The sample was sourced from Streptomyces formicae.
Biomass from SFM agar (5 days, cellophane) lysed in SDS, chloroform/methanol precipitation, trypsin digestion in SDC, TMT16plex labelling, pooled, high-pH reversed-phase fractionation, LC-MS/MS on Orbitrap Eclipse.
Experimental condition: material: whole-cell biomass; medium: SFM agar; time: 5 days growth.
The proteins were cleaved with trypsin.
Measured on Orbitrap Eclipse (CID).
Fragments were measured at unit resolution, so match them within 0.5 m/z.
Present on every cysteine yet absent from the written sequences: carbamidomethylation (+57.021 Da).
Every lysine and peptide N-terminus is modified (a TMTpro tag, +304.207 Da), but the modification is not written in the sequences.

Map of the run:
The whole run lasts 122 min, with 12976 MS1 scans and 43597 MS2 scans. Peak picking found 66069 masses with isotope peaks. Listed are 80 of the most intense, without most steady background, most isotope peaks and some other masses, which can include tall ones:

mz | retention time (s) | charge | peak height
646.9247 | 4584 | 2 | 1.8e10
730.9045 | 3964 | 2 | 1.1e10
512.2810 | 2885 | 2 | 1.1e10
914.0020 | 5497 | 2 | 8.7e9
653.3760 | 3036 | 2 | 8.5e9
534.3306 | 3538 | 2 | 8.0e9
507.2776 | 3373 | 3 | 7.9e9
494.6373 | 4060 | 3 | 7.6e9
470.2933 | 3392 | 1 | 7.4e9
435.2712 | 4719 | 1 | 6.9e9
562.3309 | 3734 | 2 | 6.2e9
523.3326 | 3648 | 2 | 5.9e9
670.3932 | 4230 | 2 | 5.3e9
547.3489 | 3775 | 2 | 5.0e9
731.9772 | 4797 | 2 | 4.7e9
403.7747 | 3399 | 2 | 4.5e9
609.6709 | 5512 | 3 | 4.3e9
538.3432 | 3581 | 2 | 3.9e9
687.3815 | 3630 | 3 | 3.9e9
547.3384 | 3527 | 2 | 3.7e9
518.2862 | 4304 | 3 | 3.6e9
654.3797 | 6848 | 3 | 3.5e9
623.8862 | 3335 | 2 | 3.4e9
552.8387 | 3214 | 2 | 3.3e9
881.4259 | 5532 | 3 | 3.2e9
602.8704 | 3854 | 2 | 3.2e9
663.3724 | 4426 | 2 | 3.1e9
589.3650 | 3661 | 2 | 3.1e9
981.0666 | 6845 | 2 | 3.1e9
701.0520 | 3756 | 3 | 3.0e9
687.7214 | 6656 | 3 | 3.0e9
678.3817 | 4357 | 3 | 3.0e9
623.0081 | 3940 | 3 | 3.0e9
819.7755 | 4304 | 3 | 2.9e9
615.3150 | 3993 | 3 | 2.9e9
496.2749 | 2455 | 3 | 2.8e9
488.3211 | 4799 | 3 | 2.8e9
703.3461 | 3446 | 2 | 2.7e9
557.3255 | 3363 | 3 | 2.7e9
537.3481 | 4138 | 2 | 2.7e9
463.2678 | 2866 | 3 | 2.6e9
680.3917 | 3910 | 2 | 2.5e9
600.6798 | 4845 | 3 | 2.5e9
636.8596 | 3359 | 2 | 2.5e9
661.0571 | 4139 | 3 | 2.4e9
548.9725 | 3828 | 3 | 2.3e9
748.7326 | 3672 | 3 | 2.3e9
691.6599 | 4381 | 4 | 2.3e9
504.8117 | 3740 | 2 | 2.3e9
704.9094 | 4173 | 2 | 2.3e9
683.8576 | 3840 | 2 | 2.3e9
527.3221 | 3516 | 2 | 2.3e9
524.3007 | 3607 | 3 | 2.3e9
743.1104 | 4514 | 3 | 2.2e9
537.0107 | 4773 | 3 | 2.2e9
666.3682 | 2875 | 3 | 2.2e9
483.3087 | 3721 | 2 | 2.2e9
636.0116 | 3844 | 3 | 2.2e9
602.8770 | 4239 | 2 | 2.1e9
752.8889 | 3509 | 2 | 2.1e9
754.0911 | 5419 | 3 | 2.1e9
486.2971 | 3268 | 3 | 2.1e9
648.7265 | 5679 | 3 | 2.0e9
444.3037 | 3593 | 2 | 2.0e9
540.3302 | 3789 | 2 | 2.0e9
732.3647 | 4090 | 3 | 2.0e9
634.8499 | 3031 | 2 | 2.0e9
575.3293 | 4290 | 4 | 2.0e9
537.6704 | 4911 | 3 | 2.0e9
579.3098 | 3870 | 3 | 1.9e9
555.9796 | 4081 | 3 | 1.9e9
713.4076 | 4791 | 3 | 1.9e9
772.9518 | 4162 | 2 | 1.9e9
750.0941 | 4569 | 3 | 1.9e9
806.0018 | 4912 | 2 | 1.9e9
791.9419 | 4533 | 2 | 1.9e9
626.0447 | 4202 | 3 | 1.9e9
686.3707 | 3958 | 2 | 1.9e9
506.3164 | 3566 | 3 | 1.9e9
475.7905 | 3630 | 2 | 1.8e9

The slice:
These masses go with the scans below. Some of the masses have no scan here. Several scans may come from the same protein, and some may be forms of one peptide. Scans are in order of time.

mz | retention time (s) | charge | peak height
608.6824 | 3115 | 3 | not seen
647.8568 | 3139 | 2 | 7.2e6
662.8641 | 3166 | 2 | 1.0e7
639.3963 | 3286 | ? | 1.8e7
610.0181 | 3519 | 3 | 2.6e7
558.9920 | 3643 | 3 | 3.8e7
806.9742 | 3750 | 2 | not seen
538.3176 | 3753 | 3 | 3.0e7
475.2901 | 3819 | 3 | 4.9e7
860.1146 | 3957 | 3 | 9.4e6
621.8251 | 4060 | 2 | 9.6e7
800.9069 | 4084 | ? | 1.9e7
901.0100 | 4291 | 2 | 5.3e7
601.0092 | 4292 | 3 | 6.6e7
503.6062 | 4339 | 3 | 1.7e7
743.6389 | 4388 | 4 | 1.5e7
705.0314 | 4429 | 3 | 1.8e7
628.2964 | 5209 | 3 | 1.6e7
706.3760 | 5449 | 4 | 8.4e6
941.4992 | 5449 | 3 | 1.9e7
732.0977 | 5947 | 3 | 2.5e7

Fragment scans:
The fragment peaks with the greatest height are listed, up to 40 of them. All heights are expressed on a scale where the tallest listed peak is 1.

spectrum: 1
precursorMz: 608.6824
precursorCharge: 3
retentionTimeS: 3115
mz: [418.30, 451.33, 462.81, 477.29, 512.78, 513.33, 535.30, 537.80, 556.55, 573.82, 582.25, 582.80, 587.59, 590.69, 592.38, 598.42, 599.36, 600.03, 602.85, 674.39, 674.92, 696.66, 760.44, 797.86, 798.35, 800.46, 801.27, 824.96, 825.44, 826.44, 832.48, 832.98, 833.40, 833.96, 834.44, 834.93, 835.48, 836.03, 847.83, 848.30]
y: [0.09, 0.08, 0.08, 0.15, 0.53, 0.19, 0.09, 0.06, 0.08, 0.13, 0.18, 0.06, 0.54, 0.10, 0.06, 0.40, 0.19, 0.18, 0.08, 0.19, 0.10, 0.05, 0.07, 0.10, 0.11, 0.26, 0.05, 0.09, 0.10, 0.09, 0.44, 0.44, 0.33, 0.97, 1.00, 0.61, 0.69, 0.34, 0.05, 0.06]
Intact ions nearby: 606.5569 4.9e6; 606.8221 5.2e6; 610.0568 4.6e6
Top candidate: GDKDSDFK
Conf.: good
Source protein: Viral protein TPX (KY5_3329c, A0A291QA24)
Matched peaks: 451.33 y1 | 598.42 y2 | 800.46 y4 | 674.39 y6++ | 477.29 b2 | 512.78 b4++ | 556.55 b5++ | 602.85 parent-H2O+++ | 599.36 y2 M+1 | 801.27 y4 M+1

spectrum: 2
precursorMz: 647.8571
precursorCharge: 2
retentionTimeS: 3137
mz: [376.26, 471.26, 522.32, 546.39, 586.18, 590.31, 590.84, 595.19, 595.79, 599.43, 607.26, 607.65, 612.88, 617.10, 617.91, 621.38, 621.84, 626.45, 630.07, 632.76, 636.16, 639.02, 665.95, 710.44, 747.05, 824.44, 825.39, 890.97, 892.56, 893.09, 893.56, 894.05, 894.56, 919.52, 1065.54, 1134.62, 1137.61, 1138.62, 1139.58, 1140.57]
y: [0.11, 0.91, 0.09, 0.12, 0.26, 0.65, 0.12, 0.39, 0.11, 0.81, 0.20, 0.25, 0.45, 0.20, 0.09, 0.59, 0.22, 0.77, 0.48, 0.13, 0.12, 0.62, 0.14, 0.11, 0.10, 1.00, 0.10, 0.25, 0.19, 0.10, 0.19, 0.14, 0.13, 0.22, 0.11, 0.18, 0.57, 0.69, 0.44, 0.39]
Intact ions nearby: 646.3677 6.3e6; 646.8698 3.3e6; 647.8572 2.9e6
Top candidate: AGLYDAQRP
Conf.: firm
Source protein: Viral protein TPX (KY5_3329c, A0A291QA24)
Matched peaks: 471.26 y4 | 586.18 y5 | 919.52 y8 | 376.26 b1 | 546.39 b3 | 824.44 b5 | 590.31 b8++ | 639.02 parent-H2O++ | 825.39 b5 M+1

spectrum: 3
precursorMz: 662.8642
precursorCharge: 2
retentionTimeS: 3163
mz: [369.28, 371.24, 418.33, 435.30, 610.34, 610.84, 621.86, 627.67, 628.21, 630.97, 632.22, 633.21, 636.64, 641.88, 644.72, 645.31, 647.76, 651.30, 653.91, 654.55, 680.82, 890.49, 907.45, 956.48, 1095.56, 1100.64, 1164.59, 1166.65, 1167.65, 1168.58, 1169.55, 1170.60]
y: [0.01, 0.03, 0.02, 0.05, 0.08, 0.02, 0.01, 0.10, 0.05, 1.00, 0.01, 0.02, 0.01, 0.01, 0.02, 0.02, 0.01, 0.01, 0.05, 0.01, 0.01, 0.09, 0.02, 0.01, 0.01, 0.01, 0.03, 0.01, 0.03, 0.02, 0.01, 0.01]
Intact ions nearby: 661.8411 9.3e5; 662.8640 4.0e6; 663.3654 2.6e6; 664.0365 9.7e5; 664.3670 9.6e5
Top candidate: LSQAADIM(+15.99)R
Conf.: good
Source protein: Acetyltransferase, GNAT family (KY5_6454, A0A291QIQ7)
Matched peaks: 435.30 y3 | 890.49 b6 | 653.91 parent-H2O++

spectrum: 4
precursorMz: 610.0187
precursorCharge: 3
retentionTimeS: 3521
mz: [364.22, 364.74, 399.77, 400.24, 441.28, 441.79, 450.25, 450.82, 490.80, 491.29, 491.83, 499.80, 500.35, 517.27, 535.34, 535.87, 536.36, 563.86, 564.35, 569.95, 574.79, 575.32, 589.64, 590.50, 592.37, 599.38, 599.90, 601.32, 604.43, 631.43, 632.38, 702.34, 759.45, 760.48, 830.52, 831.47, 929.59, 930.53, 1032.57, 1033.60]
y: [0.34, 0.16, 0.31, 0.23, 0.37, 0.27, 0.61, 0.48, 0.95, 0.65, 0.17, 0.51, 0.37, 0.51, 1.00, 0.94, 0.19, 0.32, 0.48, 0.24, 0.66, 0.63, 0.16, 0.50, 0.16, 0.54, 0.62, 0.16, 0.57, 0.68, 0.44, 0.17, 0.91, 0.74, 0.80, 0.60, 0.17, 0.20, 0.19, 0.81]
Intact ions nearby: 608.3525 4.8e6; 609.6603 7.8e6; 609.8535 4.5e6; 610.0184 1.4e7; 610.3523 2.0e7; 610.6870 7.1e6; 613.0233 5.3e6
Top candidate: ATLHATVAGAPVYPR
Conf.: firm
Source protein: Acetyltransferase, GNAT family (KY5_6454, A0A291QIQ7)
Matched peaks: 631.43 y5 | 702.34 y6 | 759.45 y7 | 830.52 y8 | 929.59 y9 | 590.50 b3 | 399.77 b5++ | 499.80 b7++ | 535.34 b8++ | 563.86 b9++ | 599.38 b10++ | 604.43 parent-H2O+++

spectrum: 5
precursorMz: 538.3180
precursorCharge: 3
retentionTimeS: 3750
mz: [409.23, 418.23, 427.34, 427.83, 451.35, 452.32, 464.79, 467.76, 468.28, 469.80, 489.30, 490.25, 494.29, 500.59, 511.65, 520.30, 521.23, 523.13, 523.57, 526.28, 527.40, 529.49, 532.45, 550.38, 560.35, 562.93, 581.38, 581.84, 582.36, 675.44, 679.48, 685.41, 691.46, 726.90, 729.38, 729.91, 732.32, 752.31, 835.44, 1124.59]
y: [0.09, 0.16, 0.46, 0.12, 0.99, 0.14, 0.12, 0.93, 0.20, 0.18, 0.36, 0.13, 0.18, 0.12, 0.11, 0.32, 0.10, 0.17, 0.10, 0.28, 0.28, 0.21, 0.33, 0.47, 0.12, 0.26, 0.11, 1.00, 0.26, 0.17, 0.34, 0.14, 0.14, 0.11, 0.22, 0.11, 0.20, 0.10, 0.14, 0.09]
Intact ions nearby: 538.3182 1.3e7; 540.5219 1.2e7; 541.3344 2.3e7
Top candidate: DLSASGVEVK
Conf.: firm
Source protein: Lauroyl (KY5_1310c, A0A291Q493)
Matched peaks: 451.35 y1 | 550.38 y2 | 679.48 y3 | 691.46 b4 | 467.76 b7++ | 581.84 b9++ | 409.23 b6-H2O++ or y5-H2O++ | 418.23 y5++ or b6++ | 835.44 b6 or y5 | 452.32 y1 M+1

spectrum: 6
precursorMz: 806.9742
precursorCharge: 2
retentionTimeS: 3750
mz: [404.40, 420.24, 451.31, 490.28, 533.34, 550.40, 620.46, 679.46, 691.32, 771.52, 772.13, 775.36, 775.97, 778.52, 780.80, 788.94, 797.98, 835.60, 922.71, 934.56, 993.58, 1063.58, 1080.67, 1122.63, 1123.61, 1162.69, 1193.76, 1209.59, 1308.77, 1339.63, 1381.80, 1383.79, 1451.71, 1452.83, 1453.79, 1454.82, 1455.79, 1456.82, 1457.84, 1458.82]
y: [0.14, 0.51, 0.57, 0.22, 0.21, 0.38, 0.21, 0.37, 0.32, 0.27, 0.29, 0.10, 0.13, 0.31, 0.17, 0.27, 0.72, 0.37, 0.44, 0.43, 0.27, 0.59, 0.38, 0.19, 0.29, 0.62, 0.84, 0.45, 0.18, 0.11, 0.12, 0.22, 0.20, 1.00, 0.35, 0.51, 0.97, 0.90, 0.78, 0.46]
Same neutral mass as scan 5, at another charge and at about the same time. Recurring here: that scan's b4, y1, y2 and y3.
Top candidate: DLSASGVEVK
Conf.: firm
Source protein: Lauroyl (KY5_1310c, A0A291Q493)
Matched peaks: 451.31 y1 | 550.40 y2 | 679.46 y3 | 778.52 y4 | 835.60 y5 | 922.71 y6 | 993.58 y7 | 1080.67 y8 | 1193.76 y9 | 420.24 b1 | 533.34 b2 | 620.46 b3 | 691.32 b4 | 934.56 b7 | 1063.58 b8 | 1162.69 b9 | 797.98 parent-H2O++

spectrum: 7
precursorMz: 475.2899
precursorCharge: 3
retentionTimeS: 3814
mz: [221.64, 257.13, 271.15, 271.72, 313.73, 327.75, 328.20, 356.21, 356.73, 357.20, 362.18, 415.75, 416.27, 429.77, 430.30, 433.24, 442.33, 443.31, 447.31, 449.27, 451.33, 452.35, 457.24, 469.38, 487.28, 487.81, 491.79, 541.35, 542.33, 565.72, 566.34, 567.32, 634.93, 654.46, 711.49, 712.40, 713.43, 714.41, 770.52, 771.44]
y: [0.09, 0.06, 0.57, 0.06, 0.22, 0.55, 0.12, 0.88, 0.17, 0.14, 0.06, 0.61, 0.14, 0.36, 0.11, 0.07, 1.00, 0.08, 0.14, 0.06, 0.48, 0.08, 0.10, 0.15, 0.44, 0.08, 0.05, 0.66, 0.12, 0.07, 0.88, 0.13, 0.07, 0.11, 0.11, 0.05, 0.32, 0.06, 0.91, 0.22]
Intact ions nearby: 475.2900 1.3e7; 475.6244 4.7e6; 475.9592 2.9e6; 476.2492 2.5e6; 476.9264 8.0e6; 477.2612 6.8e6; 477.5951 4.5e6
Top candidate: HVLGFDK
Conf.: firm
Source protein: Cysteine dioxygenase (KY5_6357c, A0A291QIV5)
Matched peaks: 451.33 y1 | 566.34 y2 | 713.43 y3 | 770.52 y4 | 491.79 y6++ | 221.64 b1++ | 541.35 b2 | 271.15 b2++ | 654.46 b3 | 327.75 b3++ | 711.49 b4 | 356.21 b4++ | 429.77 b5++ | 487.28 b6++ | 442.33 b1 or y5++ | 469.38 parent-H2O+++ | 452.35 y1 M+1 | 542.33 b2 M+1 | 567.32 y2 M+1 | 712.40 b4 M+1 | 714.41 y3 M+1 | 771.44 y4 M+1

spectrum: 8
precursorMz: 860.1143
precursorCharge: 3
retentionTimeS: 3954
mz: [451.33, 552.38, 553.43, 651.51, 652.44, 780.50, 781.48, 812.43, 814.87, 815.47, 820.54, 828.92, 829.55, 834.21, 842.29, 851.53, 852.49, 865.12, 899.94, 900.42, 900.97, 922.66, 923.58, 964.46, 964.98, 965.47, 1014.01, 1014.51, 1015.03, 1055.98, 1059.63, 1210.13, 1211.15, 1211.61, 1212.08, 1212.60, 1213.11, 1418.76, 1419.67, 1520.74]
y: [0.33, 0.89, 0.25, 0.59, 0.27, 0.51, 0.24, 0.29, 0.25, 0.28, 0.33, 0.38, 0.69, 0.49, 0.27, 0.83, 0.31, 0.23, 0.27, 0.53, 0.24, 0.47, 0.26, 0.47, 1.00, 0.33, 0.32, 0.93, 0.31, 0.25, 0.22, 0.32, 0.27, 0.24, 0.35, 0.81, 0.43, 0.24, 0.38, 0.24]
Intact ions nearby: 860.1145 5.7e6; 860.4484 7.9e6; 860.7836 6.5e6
Top candidate: QYTDVFTGSDTHAAEVTK
Conf.: firm
Source protein: Cysteine dioxygenase (KY5_6357c, A0A291QIV5)
Matched peaks: 451.33 y1 | 552.38 y2 | 651.51 y3 | 780.50 y4 | 851.53 y5 | 922.66 y6 | 1059.63 y7 | 1419.67 y11 | 1520.74 y12 | 834.21 y13++ | 812.43 b4 | 1418.76 b10 | 828.92 b12++ | 900.42 b14++ | 964.46 b15++ | 1014.01 b16++ | 1055.98 b17-NH3++ or b17-H2O++ | 553.43 y2 M+1 | 781.48 y4 M+1 | 852.49 y5 M+1 | 923.58 y6 M+1

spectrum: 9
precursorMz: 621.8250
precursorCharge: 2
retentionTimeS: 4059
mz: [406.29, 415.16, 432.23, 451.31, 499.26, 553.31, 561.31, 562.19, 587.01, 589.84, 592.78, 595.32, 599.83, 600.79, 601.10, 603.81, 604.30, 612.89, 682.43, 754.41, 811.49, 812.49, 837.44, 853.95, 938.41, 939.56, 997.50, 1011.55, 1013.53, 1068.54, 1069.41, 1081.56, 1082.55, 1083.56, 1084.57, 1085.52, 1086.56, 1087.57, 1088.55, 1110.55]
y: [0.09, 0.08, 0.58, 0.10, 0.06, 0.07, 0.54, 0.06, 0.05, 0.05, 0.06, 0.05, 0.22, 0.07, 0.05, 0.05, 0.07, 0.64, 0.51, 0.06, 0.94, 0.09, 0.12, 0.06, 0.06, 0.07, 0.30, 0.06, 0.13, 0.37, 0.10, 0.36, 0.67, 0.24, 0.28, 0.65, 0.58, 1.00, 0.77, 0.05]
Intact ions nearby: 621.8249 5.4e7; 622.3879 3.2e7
Top candidate: TFEEWAR
Conf.: firm
Source protein: Oxidoreductase (KY5_1978c, A0A291Q661)
Matched peaks: 432.23 y3 | 561.31 y4 | 837.44 y6 | 406.29 b1 | 553.31 b2 | 682.43 b3 | 811.49 b4 | 997.50 b5 | 1068.54 b6 | 415.16 y3-NH3 | 612.89 parent-H2O++ | 562.19 y4 M+1 | 812.49 b4 M+1 | 1069.41 b6 M+1

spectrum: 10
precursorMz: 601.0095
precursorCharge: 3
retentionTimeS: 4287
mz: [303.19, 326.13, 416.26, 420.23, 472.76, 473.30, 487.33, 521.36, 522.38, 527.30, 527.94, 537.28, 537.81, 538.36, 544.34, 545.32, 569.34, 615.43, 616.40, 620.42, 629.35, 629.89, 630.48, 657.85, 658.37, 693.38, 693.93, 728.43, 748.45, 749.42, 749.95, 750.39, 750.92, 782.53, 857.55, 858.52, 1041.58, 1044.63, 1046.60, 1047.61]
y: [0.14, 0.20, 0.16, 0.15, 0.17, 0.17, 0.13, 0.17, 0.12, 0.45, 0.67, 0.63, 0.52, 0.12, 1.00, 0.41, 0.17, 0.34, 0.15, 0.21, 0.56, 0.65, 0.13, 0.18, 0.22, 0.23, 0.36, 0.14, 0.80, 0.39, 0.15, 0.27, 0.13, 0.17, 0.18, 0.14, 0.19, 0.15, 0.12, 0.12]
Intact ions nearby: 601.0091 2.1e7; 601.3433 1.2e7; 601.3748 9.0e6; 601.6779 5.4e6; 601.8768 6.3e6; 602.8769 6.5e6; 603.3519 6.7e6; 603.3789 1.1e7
Top candidate: SEVQPVEIAGALQR
Conf.: firm
Source protein: Adenylate cyclase (KY5_4103c, A0A291QBN7)
Matched peaks: 303.19 y2 | 416.26 y3 | 487.33 y4 | 544.34 y5 | 615.43 y6 | 728.43 y7 | 857.55 y8 | 527.30 y10++ | 521.36 b2 | 620.42 b3 | 748.45 b4 | 537.28 b7++ | 629.35 b9++ | 657.85 b10++ | 693.38 b11++ | 749.95 b12++ | 545.32 y5 M+1 | 616.40 y6 M+1 | 749.42 b4 M+1

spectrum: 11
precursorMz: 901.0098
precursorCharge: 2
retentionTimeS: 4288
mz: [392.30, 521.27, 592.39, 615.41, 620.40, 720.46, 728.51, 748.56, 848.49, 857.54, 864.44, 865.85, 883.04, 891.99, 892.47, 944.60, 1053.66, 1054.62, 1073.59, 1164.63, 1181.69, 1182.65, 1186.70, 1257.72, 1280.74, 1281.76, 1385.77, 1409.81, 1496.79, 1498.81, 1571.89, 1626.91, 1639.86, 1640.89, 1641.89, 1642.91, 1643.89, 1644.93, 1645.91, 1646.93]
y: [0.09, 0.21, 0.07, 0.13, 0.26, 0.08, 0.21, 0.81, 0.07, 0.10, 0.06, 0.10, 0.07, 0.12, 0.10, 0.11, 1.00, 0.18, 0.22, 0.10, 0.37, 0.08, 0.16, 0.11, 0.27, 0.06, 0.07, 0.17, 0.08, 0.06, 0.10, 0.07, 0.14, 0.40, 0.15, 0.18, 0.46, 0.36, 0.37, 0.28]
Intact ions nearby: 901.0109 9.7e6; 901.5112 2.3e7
The same neutral mass as scan 10, at another charge and at about the same time. The peaks in common include that scan's b2, b3, b4, y6, y7 and y8.
Top candidate: SEVQPVEIAGALQR
Conf.: firm
Source protein: Adenylate cyclase (KY5_4103c, A0A291QBN7)
Matched peaks: 615.41 y6 | 728.51 y7 | 857.54 y8 | 1053.66 y10 | 1181.69 y11 | 1280.74 y12 | 1409.81 y13 | 392.30 b1 | 521.27 b2 | 620.40 b3 | 748.56 b4 | 944.60 b6 | 1073.59 b7 | 1186.70 b8 | 1257.72 b9 | 1385.77 b11 | 1498.81 b12 | 1626.91 b13 | 1164.63 y11-NH3 | 592.39 a3 | 720.46 a4 | 891.99 parent-H2O++ | 1054.62 y10 M+1 | 1182.65 y11 M+1 | 1281.76 y12 M+1

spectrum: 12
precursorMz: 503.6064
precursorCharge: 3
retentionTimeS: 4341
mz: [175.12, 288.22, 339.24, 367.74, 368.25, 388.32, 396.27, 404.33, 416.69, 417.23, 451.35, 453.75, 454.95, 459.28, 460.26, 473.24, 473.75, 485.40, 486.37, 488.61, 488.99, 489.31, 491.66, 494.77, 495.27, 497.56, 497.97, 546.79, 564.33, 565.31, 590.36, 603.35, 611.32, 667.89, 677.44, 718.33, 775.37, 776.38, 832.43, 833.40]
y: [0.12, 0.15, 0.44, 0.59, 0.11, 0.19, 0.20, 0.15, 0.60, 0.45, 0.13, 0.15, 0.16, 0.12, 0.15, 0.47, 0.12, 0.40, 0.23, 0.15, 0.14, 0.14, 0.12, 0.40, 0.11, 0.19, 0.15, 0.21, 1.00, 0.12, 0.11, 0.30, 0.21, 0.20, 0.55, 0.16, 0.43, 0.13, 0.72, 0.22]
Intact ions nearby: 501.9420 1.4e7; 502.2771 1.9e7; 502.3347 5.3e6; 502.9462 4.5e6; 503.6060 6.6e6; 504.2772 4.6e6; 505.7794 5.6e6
Top candidate: STALGGDWELR
Conf.: firm
Source protein: 2-hydroxyhepta-2,4-diene-1,7-dioate isomerase (KY5_2588c, A0A291Q7V5)
Matched peaks: 175.12 y1 | 288.22 y2 | 417.23 y3 | 603.35 y4 | 718.33 y5 | 775.37 y6 | 388.32 y6++ | 832.43 y7 | 416.69 y7++ | 473.24 y8++ | 564.33 b3 | 677.44 b4 | 339.24 b4++ | 367.74 b5++ | 396.27 b6++ | 453.75 b7++ | 546.79 b8++ | 611.32 b9++ | 667.89 b10++ | 497.56 parent-H2O+++ | 565.31 b3 M+1 | 776.38 y6 M+1 | 833.40 y7 M+1

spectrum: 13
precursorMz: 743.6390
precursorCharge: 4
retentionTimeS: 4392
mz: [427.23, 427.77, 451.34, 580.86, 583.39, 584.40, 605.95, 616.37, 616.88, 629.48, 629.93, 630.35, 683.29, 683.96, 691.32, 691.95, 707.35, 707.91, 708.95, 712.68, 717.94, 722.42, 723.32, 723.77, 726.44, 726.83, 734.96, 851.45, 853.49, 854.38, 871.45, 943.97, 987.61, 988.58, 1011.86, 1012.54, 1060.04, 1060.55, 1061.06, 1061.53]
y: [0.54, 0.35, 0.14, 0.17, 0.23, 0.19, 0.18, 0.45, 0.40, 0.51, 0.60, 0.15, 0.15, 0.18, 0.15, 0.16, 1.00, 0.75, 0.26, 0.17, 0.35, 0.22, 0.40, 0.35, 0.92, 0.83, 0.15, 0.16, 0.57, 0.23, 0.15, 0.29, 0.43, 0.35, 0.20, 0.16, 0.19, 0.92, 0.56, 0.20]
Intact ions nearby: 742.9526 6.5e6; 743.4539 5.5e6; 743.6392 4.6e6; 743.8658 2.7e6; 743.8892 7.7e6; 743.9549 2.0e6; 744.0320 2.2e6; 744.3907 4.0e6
Top candidate: AAGPHDPPIAPDEQNAVGYALGHTLR
Conf.: good
Source protein: NACHT domain-containing protein (KY5_6371, A0A291QI41)
Matched peaks: 583.39 y5 | 987.61 y9 | 1011.86 y19++ | 1060.04 y20++ | 707.35 y20+++ | 853.49 b6 | 427.23 b6++ | 580.86 b9++ | 616.37 b10++ | 722.42 b12++ | 943.97 b16++ | 1012.54 b18-H2O++ | 854.38 b6 M+1 | 988.58 y9 M+1

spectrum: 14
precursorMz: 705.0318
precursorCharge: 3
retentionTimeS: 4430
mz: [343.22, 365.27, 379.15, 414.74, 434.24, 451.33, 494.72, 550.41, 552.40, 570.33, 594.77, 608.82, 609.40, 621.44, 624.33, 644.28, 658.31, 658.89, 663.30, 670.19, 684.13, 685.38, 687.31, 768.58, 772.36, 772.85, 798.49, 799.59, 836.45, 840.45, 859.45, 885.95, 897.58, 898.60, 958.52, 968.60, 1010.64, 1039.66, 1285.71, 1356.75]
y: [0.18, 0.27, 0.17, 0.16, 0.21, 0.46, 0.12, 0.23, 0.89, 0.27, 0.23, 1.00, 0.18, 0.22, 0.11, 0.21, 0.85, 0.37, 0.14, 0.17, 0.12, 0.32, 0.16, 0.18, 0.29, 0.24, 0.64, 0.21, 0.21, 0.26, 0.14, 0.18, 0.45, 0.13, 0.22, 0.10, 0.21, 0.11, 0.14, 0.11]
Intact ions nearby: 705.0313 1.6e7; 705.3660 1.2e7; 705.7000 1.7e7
Top candidate: EWHACDLVLDQVPAR
Conf.: firm
Source protein: Exoenzymes regulatory protein AepA in lipid-linked oligosaccharide synthesis cluster (KY5_0439c, A0A291Q1R6)
Matched peaks: 343.22 y3 | 570.33 y5 | 685.38 y6 | 798.49 y7 | 897.58 y8 | 1010.64 y9 | 1285.71 y11 | 1356.75 y12 | 840.45 y14++ | 434.24 b1 | 379.15 b3++ | 414.74 b4++ | 494.72 b5++ | 608.82 b7++ | 658.31 b8++ | 772.36 b10++ | 836.45 b11++ | 885.95 b12++ | 552.40 b6++ or y5-H2O | 799.59 y7 M+1 | 898.60 y8 M+1

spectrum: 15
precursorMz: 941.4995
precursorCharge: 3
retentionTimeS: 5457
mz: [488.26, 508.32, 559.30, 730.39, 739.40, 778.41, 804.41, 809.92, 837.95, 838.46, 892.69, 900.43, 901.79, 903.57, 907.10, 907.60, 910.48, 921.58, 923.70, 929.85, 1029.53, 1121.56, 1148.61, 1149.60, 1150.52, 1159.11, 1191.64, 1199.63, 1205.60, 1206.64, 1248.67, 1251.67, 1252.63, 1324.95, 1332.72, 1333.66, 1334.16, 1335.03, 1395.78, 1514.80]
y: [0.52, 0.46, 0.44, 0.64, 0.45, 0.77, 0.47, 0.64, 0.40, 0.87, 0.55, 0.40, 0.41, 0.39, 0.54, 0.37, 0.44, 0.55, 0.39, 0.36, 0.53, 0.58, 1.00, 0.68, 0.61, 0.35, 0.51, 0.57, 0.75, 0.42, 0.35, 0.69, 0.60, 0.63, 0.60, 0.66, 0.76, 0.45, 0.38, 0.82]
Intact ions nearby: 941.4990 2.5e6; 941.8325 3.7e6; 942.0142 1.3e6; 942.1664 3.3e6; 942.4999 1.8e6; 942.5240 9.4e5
Top candidate: GSDTLCPLGPGLVTGWDFHGK
Conf.: good
Source protein: 2-hydroxyhepta-2,4-diene-1,7-dioate isomerase (KY5_2588c, A0A291Q7V5)
Matched peaks: 508.32 y2 | 907.60 y5 | 1251.67 y8 | 809.92 y12++ | 837.95 y13++ | 559.30 y13+++ | 778.41 b5 | 1148.61 b8 | 1205.60 b9 | 1149.60 b8 M+1 | 1206.64 b9 M+1 | 1252.63 y8 M+1

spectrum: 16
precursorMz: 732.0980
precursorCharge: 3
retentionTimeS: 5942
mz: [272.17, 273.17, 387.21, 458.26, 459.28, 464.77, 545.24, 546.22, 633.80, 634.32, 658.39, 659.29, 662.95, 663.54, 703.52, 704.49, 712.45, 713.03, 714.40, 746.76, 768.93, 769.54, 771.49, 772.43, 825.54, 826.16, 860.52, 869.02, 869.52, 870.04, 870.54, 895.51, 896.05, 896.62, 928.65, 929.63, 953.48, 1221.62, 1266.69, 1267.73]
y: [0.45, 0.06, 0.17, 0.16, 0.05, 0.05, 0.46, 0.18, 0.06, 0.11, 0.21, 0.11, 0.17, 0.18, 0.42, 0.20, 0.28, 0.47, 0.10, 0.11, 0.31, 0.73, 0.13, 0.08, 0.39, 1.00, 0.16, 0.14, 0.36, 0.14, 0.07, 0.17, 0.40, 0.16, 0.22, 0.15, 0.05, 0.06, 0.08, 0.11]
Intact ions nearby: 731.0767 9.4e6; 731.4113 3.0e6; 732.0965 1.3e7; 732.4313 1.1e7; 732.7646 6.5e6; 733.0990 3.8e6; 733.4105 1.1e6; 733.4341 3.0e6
Top candidate: LTLAPGAPADLVLLSADPR
Conf.: firm
Source protein: Exoenzymes regulatory protein AepA in lipid-linked oligosaccharide synthesis cluster (KY5_0439c, A0A291Q1R6)
Matched peaks: 272.17 y2 | 387.21 y3 | 458.26 y4 | 545.24 y5 | 658.39 y6 | 771.49 y7 | 870.54 y8 | 1266.69 y12 | 634.32 y12++ | 746.76 y15++ | 703.52 b4 | 928.65 b7 | 464.77 b7++ | 662.95 b11++ | 712.45 b12++ | 768.93 b13++ | 825.54 b14++ | 869.52 b15++ | 895.51 b16-H2O++ | 860.52 b15-H2O++ or b15-NH3++ | 459.28 y4 M+1 | 546.22 y5 M+1 | 659.29 y6 M+1 | 704.49 b4 M+1 | 772.43 y7 M+1 | 929.63 b7 M+1

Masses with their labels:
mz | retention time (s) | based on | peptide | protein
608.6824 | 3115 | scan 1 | GDKDSDFK | Viral protein TPX (A0A291QA24)
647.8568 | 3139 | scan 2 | AGLYDAQRP | Viral protein TPX (A0A291QA24)
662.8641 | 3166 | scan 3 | LSQAADIM(+15.99)R | Acetyltransferase, GNAT family (A0A291QIQ7)
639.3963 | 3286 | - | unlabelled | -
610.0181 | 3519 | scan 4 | ATLHATVAGAPVYPR | Acetyltransferase, GNAT family (A0A291QIQ7)
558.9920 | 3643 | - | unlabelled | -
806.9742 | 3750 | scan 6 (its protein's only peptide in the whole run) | DLSASGVEVK | Lauroyl (A0A291Q493) (rests on one peptide)
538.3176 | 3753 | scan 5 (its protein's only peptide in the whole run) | DLSASGVEVK | Lauroyl (A0A291Q493) (rests on one peptide)
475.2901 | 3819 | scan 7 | HVLGFDK | Cysteine dioxygenase (A0A291QIV5)
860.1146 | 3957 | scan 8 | QYTDVFTGSDTHAAEVTK | Cysteine dioxygenase (A0A291QIV5)
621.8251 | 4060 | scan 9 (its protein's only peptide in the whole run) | TFEEWAR | Oxidoreductase (A0A291Q661) (rests on one peptide)
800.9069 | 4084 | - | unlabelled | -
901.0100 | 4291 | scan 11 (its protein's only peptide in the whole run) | SEVQPVEIAGALQR | Adenylate cyclase (A0A291QBN7) (rests on one peptide)
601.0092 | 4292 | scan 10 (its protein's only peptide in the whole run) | SEVQPVEIAGALQR | Adenylate cyclase (A0A291QBN7) (rests on one peptide)
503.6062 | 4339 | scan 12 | STALGGDWELR | 2-hydroxyhepta-2,4-diene-1,7-dioate isomerase (A0A291Q7V5)
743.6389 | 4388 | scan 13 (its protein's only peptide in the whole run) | AAGPHDPPIAPDEQNAVGYALGHTLR | NACHT domain-containing protein (A0A291QI41) (rests on one peptide)
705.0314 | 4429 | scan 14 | EWHACDLVLDQVPAR | Exoenzymes regulatory protein AepA in lipid-linked oligosaccharide synthesis cluster (A0A291Q1R6)
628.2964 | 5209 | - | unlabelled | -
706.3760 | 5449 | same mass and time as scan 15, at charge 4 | GSDTLCPLGPGLVTGWDFHGK | 2-hydroxyhepta-2,4-diene-1,7-dioate isomerase (A0A291Q7V5)
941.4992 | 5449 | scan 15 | GSDTLCPLGPGLVTGWDFHGK | 2-hydroxyhepta-2,4-diene-1,7-dioate isomerase (A0A291Q7V5)
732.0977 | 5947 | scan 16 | LTLAPGAPADLVLLSADPR | Exoenzymes regulatory protein AepA in lipid-linked oligosaccharide synthesis cluster (A0A291Q1R6)

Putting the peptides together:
- Scans 1 and 2: 2 peptides of Viral protein TPX (KY5_3329c, A0A291QA24). These scans cover residues 611-619 and 663-670 of its 977 residues.
- Scans 3 and 4: 2 peptides of Acetyltransferase, GNAT family (KY5_6454, A0A291QIQ7). These scans cover residues 68-76 and 236-250 of its 266 residues.
- Scans 7 and 8: 2 peptides of Cysteine dioxygenase (KY5_6357c, A0A291QIV5). These scans cover residues 73-79 and 207-224 of its 253 residues.
- Scans 12 and 15: 2 peptides of 2-hydroxyhepta-2,4-diene-1,7-dioate isomerase (KY5_2588c, A0A291Q7V5). These scans cover residues 154-174 and 270-280 of its 287 residues.
- Scans 14 and 16: 2 peptides of Exoenzymes regulatory protein AepA in lipid-linked oligosaccharide synthesis cluster (KY5_0439c, A0A291Q1R6). These scans cover residues 183-197 and 494-512 of its 546 residues.